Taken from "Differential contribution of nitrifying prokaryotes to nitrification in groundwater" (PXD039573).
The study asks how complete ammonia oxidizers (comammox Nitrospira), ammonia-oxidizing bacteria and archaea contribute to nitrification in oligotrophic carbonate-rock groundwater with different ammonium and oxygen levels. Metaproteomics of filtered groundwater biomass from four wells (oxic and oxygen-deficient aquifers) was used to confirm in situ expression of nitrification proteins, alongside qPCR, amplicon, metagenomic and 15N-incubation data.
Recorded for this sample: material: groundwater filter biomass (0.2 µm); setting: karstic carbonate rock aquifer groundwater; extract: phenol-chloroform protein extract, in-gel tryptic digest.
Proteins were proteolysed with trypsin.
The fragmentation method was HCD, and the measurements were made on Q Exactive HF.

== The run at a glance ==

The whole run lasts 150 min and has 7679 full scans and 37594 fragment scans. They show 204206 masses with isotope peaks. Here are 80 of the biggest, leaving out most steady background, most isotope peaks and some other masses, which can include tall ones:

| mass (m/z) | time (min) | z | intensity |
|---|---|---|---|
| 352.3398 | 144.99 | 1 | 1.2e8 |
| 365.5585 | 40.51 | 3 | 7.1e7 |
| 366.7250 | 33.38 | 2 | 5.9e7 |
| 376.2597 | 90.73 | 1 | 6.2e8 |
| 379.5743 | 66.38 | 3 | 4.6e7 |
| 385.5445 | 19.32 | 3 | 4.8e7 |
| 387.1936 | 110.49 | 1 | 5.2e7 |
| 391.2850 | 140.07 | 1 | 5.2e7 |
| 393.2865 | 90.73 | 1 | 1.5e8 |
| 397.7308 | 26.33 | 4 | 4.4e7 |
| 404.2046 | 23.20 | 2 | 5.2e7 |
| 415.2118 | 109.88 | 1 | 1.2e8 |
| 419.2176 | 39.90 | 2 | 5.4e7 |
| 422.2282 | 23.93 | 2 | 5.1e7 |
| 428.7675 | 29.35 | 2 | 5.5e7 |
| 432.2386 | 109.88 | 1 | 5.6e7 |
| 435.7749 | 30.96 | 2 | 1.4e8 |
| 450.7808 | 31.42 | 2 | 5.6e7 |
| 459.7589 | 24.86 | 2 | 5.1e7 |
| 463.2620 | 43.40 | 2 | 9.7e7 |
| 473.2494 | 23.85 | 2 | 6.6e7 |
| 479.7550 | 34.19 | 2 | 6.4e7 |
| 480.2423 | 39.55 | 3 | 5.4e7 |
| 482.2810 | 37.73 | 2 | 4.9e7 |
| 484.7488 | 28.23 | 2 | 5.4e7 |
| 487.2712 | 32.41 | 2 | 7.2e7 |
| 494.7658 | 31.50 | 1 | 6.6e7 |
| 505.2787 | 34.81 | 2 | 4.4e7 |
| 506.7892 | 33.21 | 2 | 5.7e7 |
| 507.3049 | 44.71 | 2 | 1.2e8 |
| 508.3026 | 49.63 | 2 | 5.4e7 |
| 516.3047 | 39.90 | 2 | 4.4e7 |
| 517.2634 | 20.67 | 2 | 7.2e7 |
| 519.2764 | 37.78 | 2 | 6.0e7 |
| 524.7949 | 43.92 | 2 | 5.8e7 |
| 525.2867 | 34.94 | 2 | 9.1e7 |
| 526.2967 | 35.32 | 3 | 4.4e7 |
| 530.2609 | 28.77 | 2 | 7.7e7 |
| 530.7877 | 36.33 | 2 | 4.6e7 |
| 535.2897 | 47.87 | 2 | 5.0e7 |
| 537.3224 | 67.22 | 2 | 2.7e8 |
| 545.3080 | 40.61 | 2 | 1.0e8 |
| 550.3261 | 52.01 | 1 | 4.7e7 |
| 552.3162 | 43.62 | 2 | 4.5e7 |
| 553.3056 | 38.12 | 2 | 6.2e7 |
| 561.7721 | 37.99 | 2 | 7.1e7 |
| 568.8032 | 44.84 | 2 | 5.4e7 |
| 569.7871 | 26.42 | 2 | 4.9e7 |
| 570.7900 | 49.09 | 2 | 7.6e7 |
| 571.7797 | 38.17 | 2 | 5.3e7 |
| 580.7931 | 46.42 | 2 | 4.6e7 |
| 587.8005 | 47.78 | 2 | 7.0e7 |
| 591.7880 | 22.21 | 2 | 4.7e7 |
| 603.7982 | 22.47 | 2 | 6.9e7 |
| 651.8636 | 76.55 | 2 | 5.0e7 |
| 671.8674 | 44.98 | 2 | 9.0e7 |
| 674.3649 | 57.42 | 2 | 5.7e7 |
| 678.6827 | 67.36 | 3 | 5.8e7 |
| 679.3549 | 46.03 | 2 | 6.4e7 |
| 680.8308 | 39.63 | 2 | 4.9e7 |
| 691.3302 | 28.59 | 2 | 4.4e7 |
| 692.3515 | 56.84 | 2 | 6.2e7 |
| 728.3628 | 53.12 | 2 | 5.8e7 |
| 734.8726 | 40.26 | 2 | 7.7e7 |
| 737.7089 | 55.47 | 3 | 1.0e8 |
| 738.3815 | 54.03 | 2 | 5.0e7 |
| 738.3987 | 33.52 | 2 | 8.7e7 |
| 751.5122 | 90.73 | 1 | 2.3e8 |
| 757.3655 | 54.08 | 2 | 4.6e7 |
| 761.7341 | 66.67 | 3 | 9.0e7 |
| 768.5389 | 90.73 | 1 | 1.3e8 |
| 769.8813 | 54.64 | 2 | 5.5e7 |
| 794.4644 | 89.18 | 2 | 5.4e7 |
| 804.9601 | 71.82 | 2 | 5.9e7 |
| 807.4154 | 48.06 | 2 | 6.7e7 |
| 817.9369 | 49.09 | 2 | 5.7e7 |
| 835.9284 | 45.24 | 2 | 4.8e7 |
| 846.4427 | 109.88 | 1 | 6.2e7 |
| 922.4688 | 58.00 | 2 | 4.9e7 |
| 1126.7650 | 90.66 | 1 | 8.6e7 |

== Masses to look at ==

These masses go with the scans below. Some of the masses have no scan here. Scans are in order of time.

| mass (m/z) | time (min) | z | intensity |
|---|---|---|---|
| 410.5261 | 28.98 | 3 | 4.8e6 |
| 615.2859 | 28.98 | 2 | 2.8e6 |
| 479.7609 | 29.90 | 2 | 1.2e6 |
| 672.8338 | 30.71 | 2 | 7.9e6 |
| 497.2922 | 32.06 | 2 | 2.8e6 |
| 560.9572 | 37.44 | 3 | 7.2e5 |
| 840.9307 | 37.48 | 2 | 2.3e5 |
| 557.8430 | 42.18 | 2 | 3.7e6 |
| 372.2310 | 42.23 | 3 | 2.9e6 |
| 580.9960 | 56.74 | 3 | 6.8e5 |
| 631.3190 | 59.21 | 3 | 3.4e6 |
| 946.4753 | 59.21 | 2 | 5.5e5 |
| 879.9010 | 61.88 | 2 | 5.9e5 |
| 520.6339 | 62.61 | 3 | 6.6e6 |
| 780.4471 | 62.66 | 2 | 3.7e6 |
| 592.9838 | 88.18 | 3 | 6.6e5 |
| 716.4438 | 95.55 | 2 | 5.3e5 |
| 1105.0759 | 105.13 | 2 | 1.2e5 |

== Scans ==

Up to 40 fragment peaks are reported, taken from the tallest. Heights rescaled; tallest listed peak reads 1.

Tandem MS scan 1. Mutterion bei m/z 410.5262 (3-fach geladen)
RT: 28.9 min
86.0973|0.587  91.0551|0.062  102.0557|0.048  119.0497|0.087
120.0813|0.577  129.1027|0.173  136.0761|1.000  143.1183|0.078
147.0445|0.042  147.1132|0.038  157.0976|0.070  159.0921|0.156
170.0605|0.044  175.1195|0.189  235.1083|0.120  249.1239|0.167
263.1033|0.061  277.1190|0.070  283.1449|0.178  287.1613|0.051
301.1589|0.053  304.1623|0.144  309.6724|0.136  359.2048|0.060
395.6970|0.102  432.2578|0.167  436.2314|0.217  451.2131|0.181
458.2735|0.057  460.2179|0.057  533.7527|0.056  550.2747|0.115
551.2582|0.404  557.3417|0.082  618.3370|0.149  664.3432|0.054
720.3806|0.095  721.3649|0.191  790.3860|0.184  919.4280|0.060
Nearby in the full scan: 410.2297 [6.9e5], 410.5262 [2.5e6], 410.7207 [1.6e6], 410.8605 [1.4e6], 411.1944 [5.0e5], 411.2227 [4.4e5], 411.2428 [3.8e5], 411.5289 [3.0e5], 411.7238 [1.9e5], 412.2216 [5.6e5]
Annotated peaks: y1 175.1195; y2 304.1623; y3 432.2578; y4 618.3370; y4^2 309.6724; y6 790.3860; y6^2 395.6970; y7 919.4280; y7^2 460.2179; y8^2 533.7527; y4-NH3^2 301.1589; y7-H2O^2 451.2131; a2 283.1449; FE-CO internal 249.1239; FE internal 277.1190; imm E 102.0557; imm F 120.0813; imm Y 136.0761; imm W 159.0921
Candidates, best first:
1) YFEGDWKER 99%

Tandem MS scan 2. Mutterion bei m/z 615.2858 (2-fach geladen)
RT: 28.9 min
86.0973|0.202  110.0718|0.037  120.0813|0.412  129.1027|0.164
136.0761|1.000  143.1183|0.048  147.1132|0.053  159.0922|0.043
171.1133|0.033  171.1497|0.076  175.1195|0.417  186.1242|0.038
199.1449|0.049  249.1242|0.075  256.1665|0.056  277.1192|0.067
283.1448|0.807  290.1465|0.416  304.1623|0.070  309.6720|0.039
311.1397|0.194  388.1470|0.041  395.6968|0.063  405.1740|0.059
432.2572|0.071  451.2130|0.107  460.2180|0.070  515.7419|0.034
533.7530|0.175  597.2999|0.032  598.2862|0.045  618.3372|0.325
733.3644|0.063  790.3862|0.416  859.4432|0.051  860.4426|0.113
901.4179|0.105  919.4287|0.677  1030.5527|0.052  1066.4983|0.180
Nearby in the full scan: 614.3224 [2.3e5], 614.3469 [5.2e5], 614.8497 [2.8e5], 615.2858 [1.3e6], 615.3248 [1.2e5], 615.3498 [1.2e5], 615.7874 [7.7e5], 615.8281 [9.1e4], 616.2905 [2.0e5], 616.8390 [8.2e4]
Same neutral mass as scan 1, at another charge and at about the same time. Shared peaks include scan 1's y3, y4, y4^2, y6, y6^2, y7, y7^2 and y8^2.
Annotated peaks: y1 175.1195; y2 304.1623; y3 432.2572; y4 618.3372; y4^2 309.6720; y5 733.3644; y6 790.3862; y6^2 395.6968; y7 919.4287; y7^2 460.2180; y8 1066.4983; y8^2 533.7530; b2 311.1397; y7-H2O 901.4179; y7-H2O^2 451.2130; a2 283.1448; FE-CO internal 249.1242; FE internal 277.1192; imm F 120.0813; imm Y 136.0761; imm W 159.0922
Candidates, best first:
1) YFEGDWKER 99%

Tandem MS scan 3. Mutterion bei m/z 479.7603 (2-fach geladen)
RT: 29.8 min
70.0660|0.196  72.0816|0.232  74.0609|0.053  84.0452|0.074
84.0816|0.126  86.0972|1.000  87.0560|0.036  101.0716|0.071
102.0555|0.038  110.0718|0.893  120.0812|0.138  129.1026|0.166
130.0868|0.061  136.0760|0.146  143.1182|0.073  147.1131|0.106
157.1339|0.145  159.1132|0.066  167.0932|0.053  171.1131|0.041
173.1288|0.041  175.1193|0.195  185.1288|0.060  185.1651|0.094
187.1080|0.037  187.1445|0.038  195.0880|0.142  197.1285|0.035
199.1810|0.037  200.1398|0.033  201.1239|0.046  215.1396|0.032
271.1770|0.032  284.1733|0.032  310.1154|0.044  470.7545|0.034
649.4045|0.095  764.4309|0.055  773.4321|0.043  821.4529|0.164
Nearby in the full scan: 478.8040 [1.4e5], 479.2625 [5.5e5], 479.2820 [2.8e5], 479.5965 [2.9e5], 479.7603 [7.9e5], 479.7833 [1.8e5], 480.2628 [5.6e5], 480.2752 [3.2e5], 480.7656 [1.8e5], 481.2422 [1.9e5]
Annotated peaks: y1 175.1193; y5 649.4045; y6 764.4309; y7 821.4529; b2 195.0880; b3 310.1154; y2-NH3 271.1770; a2 167.0932; precursor-H2O^2 470.7545; LT-CO internal 187.1445; LT-H2O internal 197.1285; LT internal 215.1396; imm T 74.0609; imm L/I 86.0972; imm H 110.0718; imm F 120.0812
Candidates, best first:
1) HGDLTFIR 98%

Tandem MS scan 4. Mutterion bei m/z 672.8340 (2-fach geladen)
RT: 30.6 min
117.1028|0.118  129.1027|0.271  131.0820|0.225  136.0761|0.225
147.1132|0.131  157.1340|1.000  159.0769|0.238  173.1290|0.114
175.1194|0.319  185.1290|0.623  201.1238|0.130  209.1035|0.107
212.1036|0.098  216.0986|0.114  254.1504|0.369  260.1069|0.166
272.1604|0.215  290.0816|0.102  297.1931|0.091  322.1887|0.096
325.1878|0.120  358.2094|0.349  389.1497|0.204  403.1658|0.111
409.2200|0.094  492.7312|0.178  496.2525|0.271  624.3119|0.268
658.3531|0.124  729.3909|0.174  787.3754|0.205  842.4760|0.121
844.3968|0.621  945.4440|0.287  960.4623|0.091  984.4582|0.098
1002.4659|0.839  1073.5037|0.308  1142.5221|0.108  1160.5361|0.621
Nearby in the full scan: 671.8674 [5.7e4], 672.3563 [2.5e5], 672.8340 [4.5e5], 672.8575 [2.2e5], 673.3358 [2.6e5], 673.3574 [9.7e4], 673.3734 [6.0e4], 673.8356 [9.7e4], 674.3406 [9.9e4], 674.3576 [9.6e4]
Annotated peaks: y1 175.1194; y2 322.1887; y3 409.2200; y4 496.2525; y5 624.3119; y6 787.3754; y7 844.3968; y8 945.4440; y9 1002.4659; y10 1073.5037; y11 1160.5361; b2 185.1290; b3 272.1604; y9-H2O 984.4582; y9-H2O^2 492.7312; y11-H2O 1142.5221; b3-H2O 254.1504; b4-H2O 325.1878; a2 157.1340; SA-CO internal 131.0820; SA internal 159.0769; LS-CO internal 173.1290; LS internal 201.1238; QS internal 216.0986; imm Y 136.0761
Candidates, best first:
1) ALSAGTGYQSSFR 99%

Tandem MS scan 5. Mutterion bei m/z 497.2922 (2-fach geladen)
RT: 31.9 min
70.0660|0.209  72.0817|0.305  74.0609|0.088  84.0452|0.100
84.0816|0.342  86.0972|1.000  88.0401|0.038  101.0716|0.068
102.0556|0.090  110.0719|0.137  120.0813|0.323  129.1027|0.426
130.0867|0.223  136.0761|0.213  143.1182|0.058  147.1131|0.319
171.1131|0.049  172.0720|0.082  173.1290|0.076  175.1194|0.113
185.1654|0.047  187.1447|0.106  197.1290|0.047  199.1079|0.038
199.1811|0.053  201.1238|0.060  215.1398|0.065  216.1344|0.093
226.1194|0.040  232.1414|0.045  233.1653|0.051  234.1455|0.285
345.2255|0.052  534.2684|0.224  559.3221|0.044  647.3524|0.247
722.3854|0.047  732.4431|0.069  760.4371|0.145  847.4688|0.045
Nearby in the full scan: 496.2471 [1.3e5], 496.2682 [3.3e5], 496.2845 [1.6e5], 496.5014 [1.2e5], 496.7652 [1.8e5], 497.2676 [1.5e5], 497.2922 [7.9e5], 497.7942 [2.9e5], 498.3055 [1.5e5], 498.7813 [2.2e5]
Annotated peaks: y1 147.1131; y2 234.1455; b4 534.2684; b5 647.3524; b6 760.4371; b7 847.4688; y1-H2O 129.1027; y1-NH3 130.0867; y2-H2O 216.1344; a6 732.4431; LS-CO internal 173.1290; LS internal 201.1238; imm V 72.0817; imm K-NH3 84.0816; imm L/I 86.0972; imm D 88.0401; imm Y 136.0761
Candidates, best first:
1) YRVDLLSK 80%

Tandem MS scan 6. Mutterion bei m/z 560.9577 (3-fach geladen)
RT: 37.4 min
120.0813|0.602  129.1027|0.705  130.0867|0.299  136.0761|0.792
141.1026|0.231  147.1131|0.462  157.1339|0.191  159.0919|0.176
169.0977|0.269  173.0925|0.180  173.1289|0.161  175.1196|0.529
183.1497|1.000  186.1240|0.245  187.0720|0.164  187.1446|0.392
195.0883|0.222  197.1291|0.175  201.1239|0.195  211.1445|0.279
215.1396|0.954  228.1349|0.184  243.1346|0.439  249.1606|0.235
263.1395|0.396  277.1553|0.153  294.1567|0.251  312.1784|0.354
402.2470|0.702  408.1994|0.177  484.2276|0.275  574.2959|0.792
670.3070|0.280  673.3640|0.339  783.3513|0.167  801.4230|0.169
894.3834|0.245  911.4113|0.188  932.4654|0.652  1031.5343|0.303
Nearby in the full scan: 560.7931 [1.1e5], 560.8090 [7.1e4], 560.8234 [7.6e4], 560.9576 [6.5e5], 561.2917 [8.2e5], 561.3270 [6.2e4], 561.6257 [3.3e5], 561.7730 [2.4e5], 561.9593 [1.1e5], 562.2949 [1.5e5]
Annotated peaks: y1 175.1196; y4 402.2470; y6 574.2959; y7 673.3640; y8 801.4230; y9 932.4654; y10 1031.5343; b2 243.1346; a2 215.1396; GVA internal 228.1349; VGH internal 294.1567; NVGH internal 408.1994
Candidates, best first:
1) LENVGHVMQVGDGVAR 99%

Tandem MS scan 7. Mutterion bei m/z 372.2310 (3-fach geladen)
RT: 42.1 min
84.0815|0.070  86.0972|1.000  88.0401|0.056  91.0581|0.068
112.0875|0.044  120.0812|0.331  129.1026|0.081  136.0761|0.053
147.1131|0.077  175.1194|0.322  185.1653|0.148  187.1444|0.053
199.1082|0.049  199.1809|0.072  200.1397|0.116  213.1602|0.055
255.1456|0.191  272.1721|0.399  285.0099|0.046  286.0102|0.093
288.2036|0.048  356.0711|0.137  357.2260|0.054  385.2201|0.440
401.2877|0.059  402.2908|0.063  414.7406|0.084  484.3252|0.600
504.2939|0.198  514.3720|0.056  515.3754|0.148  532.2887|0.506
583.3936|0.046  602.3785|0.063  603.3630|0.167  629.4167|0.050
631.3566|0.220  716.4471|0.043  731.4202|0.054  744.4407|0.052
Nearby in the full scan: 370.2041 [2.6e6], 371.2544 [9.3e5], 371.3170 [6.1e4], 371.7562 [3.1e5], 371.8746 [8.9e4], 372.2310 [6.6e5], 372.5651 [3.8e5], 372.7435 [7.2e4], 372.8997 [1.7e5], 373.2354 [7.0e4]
Annotated peaks: y1 175.1194; y2 272.1721; y4 484.3252; y5 583.3936; b3 385.2201; b4 532.2887; b5 631.3566; b6 744.4407; y2-NH3 255.1456; a3 357.2260; a4 504.2939; a5 603.3630; a6 716.4471; VI-CO internal 185.1653; VI internal 213.1602; imm L/I 86.0972; imm R-NH3 112.0875; imm F 120.0812
Candidates, best first:
1) RVEFVIVPR 99%

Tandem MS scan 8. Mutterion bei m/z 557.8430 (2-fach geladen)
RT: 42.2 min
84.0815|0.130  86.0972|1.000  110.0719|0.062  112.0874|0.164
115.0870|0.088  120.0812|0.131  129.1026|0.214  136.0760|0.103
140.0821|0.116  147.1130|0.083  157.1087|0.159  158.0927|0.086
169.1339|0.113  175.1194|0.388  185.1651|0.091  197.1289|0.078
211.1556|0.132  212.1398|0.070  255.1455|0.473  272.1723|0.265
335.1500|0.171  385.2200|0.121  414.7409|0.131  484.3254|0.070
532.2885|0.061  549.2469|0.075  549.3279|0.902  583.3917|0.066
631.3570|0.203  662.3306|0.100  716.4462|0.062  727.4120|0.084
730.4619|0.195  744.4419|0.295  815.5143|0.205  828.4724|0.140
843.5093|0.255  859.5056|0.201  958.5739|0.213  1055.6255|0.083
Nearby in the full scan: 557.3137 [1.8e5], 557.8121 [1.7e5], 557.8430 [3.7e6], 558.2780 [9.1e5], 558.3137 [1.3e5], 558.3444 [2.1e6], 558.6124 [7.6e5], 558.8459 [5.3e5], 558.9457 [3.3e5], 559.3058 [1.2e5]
Same neutral mass as scan 7, at another charge and at about the same time. Shared peaks include scan 7's b3, b4, b5, b6, y1, y2, y4 and y5.
Annotated peaks: y1 175.1194; y2 272.1723; y4 484.3254; y5 583.3917; y6 730.4619; y7 859.5056; y8 958.5739; b3 385.2200; b4 532.2885; b5 631.3570; b6 744.4419; b7 843.5093; y1-H2O 157.1087; y1-NH3 158.0927; y2-NH3 255.1455; b6-NH3 727.4120; a6 716.4462; a7 815.5143; precursor-NH3^2 549.3279; VP-CO internal 169.1339; VP internal 197.1289; imm L/I 86.0972; imm R-NH3 112.0874; imm F 120.0812
Candidates, best first:
1) RVEFVIVPR 99%

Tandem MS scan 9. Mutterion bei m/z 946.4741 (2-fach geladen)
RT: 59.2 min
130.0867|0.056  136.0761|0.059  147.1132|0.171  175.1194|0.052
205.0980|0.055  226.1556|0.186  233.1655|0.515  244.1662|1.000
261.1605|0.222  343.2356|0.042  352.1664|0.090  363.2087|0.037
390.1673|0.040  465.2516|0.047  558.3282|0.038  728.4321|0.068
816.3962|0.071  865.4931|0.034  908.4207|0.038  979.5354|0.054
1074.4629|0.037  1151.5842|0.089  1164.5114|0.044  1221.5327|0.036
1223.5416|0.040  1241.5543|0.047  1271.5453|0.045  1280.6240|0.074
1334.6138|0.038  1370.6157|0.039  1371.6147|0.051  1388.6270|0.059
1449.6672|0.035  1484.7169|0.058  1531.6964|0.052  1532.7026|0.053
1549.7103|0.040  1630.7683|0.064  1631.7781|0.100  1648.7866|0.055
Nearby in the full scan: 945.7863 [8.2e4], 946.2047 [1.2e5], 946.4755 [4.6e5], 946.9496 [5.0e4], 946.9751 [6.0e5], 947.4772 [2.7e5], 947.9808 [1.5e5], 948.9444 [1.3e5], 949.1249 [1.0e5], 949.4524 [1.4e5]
Annotated peaks: y1 147.1132; y2 244.1662; y3 343.2356; y5 558.3282; y7 728.4321; y8 865.4931; y9 979.5354; b10 1164.5114; b11 1221.5327; b12 1334.6138; b14 1549.7103; b15 1648.7866; y1-NH3 130.0867; y2-H2O 226.1556; b14-H2O 1531.6964; b14-NH3 1532.7026; b15-H2O 1630.7683; FG internal 205.0980; FGF internal 352.1664; b15-H2O isotope 1631.7781
Candidates, best first:
1) FVFGFEADNHGINTVPK 99%

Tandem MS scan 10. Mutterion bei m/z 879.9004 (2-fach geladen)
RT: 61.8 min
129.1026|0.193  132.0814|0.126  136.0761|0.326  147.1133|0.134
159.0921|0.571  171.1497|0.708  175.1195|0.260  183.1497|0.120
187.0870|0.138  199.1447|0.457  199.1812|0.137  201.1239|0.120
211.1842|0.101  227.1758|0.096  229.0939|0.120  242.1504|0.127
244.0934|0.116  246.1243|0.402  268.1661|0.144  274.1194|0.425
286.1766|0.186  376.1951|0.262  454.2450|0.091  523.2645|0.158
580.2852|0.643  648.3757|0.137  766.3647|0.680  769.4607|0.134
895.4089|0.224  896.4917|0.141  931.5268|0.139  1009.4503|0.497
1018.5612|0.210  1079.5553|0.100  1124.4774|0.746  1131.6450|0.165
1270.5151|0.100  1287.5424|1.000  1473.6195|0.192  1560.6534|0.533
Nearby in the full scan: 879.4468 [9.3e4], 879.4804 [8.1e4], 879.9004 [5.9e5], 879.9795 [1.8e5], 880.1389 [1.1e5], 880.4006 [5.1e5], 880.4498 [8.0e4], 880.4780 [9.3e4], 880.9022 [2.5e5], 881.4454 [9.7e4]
Annotated peaks: y1 175.1195; y3 376.1951; y4 523.2645; y5 580.2852; y6 766.3647; y7 895.4089; y8 1009.4503; y9 1124.4774; y10 1287.5424; y11 1473.6195; y12 1560.6534; b2 199.1447; b3 286.1766; y10-NH3 1270.5151; b3-H2O 268.1661; b4-H2O 454.2450; a2 171.1497; NE internal 244.0934; SW-CO internal 246.1243; SW internal 274.1194; imm Y 136.0761; imm W 159.0921
Candidates, best first:
1) VVSWYDNEWGFSNR 99%

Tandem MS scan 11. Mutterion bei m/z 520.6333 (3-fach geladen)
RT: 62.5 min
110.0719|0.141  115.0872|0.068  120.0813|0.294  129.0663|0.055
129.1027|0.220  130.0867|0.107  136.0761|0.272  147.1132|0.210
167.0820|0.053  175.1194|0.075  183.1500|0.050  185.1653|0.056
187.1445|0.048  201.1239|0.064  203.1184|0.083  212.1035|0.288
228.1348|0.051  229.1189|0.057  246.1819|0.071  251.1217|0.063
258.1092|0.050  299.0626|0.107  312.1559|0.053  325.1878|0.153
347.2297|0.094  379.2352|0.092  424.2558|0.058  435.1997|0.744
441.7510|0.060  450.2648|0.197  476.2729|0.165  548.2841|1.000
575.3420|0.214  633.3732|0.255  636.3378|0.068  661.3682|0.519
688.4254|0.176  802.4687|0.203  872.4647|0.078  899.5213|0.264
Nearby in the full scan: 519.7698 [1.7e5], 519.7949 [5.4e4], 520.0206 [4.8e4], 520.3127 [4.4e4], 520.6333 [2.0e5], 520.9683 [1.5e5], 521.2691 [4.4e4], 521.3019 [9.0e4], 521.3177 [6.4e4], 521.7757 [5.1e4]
Annotated peaks: y1 147.1132; y2 246.1819; y3 347.2297; y4 476.2729; y5 575.3420; y6 688.4254; y7 802.4687; y8 899.5213; y8^2 450.2648; b3 435.1997; b4 548.2841; b5 661.3682; b7 872.4647; y1-H2O 129.1027; y1-NH3 130.0867; y8-NH3^2 441.7510; a5 633.3732; TV internal 201.1239; PN internal 212.1035; NL internal 228.1348; DL internal 229.1189; IPN internal 325.1878; PNLV internal 424.2558; imm Y 136.0761
Candidates, best first:
1) RYDLIPNLVETVK 99%

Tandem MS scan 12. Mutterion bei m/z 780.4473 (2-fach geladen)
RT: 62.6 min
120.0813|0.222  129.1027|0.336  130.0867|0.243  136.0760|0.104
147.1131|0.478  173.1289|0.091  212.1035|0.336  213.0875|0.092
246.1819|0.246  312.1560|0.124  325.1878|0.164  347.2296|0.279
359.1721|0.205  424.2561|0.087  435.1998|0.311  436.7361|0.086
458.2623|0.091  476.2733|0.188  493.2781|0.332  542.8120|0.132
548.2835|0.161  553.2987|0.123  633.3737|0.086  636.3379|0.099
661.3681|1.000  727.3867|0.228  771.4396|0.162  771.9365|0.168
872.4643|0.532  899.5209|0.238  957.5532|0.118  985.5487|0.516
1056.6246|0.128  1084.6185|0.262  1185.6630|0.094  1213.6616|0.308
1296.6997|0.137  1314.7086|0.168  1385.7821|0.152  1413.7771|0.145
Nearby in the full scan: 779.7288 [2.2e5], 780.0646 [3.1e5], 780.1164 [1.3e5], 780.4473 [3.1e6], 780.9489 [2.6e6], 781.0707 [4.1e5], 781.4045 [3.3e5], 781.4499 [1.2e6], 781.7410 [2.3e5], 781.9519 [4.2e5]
The same neutral mass as scan 11, at another charge and at about the same time. The peaks in common include that scan's b4, b5, b7, y1, y2, y3, y4 and y8.
Annotated peaks: y1 147.1131; y2 246.1819; y3 347.2296; y4 476.2733; y8 899.5209; b3 435.1998; b4 548.2835; b5 661.3681; b7 872.4643; b7^2 436.7361; b8 985.5487; b8^2 493.2781; b9 1084.6185; b9^2 542.8120; b10 1213.6616; b11 1314.7086; b12 1413.7771; y1-H2O 129.1027; y1-NH3 130.0867; y4-H2O 458.2623; y12-H2O 1385.7821; b11-H2O 1296.6997; a5 633.3737; a8 957.5532; a9 1056.6246; a10 1185.6630; precursor-H2O^2 771.4396; precursor-NH3^2 771.9365; PN internal 212.1035; IPN internal 325.1878; PNLV internal 424.2561; PNLVE internal 553.2987; imm Y 136.0760
Candidates, best first:
1) RYDLIPNLVETVK 99%

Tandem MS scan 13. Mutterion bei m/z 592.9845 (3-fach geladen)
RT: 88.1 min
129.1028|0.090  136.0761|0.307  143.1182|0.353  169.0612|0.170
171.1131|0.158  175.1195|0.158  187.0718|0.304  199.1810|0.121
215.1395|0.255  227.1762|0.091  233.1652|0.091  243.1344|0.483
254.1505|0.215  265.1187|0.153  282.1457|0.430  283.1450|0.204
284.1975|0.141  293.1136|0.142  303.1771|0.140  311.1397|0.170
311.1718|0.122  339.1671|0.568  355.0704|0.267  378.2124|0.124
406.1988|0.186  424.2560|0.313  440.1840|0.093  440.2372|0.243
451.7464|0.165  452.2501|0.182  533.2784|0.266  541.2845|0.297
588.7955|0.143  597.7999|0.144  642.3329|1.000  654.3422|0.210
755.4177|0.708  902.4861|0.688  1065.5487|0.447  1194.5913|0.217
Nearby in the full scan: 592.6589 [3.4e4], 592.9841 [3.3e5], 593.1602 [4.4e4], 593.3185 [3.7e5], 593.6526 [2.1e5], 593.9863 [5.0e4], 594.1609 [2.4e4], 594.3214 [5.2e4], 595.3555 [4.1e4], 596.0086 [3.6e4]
Annotated peaks: y1 175.1195; y3 303.1771; y4 440.2372; y5 541.2845; y6 642.3329; y7 755.4177; y7^2 378.2124; y8 902.4861; y8^2 451.7464; y9 1065.5487; y9^2 533.2784; y10 1194.5913; y10^2 597.7999; y11^2 654.3422; b2 187.0718; y10-H2O^2 588.7955; b2-H2O 169.0612; b3-H2O 282.1457; b4-H2O 339.1671; b5-H2O 452.2501; GL-CO internal 143.1182; GL internal 171.1131; IL-CO internal 199.1810; IT internal 215.1395; IL internal 227.1762; LE internal 243.1344; EY-CO internal 265.1187; YF-CO internal 283.1450; LGI internal 284.1975; EY internal 293.1136; YF internal 311.1397; LEY internal 406.1988; EYF internal 440.1840; imm Y 136.0761
Candidates, best first:
1) EGLGILEYFITTHGAR 99%

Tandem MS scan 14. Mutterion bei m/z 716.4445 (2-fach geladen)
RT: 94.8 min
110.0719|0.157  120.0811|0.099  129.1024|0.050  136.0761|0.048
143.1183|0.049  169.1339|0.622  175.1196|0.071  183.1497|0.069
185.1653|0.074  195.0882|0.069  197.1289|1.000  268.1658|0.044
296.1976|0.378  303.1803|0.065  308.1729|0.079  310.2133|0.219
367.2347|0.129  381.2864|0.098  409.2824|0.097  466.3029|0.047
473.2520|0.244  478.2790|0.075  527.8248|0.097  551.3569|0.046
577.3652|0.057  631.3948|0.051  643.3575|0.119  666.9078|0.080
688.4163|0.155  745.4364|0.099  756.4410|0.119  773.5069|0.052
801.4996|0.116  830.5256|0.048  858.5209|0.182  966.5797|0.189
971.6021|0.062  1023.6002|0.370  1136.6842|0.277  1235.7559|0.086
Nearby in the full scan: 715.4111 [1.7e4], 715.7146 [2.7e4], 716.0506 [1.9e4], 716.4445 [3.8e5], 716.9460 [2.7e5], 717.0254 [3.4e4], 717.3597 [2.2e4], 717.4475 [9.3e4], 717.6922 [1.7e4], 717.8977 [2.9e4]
Annotated peaks: y4 473.2520; y6 643.3575; y7 756.4410; y9 966.5797; y10 1023.6002; y11 1136.6842; y12 1235.7559; y13^2 666.9078; b2 197.1289; b3 296.1976; b4 409.2824; b5 466.3029; b12^2 577.3652; a2 169.1339; a4 381.2864; HG internal 195.0882; IGP internal 268.1658; GLH internal 308.1729; PVI internal 310.2133; PVIG internal 367.2347; PILGLH internal 631.3948; imm H 110.0719; imm F 120.0811
Candidates, best first:
1) VPVIGPILGLHGLF 99%

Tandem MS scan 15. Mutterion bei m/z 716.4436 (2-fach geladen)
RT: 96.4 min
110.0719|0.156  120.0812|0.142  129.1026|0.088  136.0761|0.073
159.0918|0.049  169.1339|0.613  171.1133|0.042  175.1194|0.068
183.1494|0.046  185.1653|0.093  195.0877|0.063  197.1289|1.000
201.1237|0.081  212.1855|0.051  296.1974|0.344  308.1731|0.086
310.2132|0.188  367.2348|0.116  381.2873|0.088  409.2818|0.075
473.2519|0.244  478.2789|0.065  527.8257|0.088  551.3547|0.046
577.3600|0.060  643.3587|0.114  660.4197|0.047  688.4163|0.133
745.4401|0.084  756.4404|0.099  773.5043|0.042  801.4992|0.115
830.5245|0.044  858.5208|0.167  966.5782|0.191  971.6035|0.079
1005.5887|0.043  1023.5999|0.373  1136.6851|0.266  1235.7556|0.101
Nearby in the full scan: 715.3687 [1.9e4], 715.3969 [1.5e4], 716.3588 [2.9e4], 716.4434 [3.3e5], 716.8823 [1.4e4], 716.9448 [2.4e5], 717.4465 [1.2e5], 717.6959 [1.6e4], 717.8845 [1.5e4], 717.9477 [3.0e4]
Same precursor as scan 14, but 2 min later. The peaks in common include scan 14's b12^2, y4, y6, y7, y9, y10, y11 and y12.
Annotated peaks: y4 473.2519; y6 643.3587; y7 756.4404; y9 966.5782; y10 1023.5999; y11 1136.6851; y12 1235.7556; b2 197.1289; b3 296.1974; b4 409.2818; b12^2 577.3600; a2 169.1339; a4 381.2873; IG internal 171.1133; HG internal 195.0877; GLH internal 308.1731; PVI internal 310.2132; PVIG internal 367.2348; imm H 110.0719; imm F 120.0812
Candidates, best first:
1) VPVIGPILGLHGLF 99%

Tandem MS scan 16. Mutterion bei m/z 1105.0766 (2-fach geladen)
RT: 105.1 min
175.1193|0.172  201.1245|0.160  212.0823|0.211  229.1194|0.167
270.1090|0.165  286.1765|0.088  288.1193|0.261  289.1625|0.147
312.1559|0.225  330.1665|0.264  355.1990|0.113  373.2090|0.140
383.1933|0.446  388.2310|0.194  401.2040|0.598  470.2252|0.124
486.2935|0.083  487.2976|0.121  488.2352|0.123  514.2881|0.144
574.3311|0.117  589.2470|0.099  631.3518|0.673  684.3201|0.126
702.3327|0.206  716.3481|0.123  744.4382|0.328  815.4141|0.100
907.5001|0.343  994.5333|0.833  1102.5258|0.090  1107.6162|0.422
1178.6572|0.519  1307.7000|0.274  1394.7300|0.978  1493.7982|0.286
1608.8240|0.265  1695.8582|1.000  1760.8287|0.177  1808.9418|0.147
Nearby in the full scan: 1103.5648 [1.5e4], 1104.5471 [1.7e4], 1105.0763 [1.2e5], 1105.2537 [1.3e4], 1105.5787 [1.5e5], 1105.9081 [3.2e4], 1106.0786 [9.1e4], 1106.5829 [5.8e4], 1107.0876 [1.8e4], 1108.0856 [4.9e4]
Annotated peaks: y1 175.1193; y2 289.1625; y3 388.2310; y4 487.2976; y5 574.3311; y6 631.3518; y7 744.4382; y8 907.5001; y9 994.5333; y10 1107.6162; y11 1178.6572; y12 1307.7000; y13 1394.7300; y14 1493.7982; y15 1608.8240; b2 229.1194; a2 201.1245; SEA-H2O internal 270.1090; SVV internal 286.1765; SEA internal 288.1193; SEAL internal 401.2040
Candidates, best first:
1) IDNAIADVSEALSYIGSVVNR with an M+3 precursor 55%
2) IDN(+0.98)AIADVSEALSYIGSVVNR with an M+2 precursor 45%
The extra dalton could be deamidation or an isotope peak.

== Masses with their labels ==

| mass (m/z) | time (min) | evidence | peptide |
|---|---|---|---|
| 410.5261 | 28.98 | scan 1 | YFEGDWKER |
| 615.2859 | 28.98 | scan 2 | YFEGDWKER |
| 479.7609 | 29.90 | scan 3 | HGDLTFIR |
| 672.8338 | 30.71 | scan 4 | ALSAGTGYQSSFR |
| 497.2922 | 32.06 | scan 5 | YRVDLLSK (uncertain) |
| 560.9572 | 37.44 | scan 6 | LENVGHVMQVGDGVAR |
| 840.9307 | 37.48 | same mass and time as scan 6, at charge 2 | LENVGHVMQVGDGVAR |
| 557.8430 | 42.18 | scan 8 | RVEFVIVPR |
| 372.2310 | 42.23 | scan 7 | RVEFVIVPR |
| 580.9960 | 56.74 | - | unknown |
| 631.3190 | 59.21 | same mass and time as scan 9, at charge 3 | FVFGFEADNHGINTVPK |
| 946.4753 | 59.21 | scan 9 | FVFGFEADNHGINTVPK |
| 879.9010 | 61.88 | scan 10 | VVSWYDNEWGFSNR |
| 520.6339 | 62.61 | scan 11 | RYDLIPNLVETVK |
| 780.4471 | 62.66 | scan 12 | RYDLIPNLVETVK |
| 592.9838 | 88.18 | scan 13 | EGLGILEYFITTHGAR |
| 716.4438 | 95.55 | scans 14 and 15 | VPVIGPILGLHGLF |
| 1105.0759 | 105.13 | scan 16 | IDNAIADVSEALSYIGSVVNR with an M+3 precursor (uncertain) |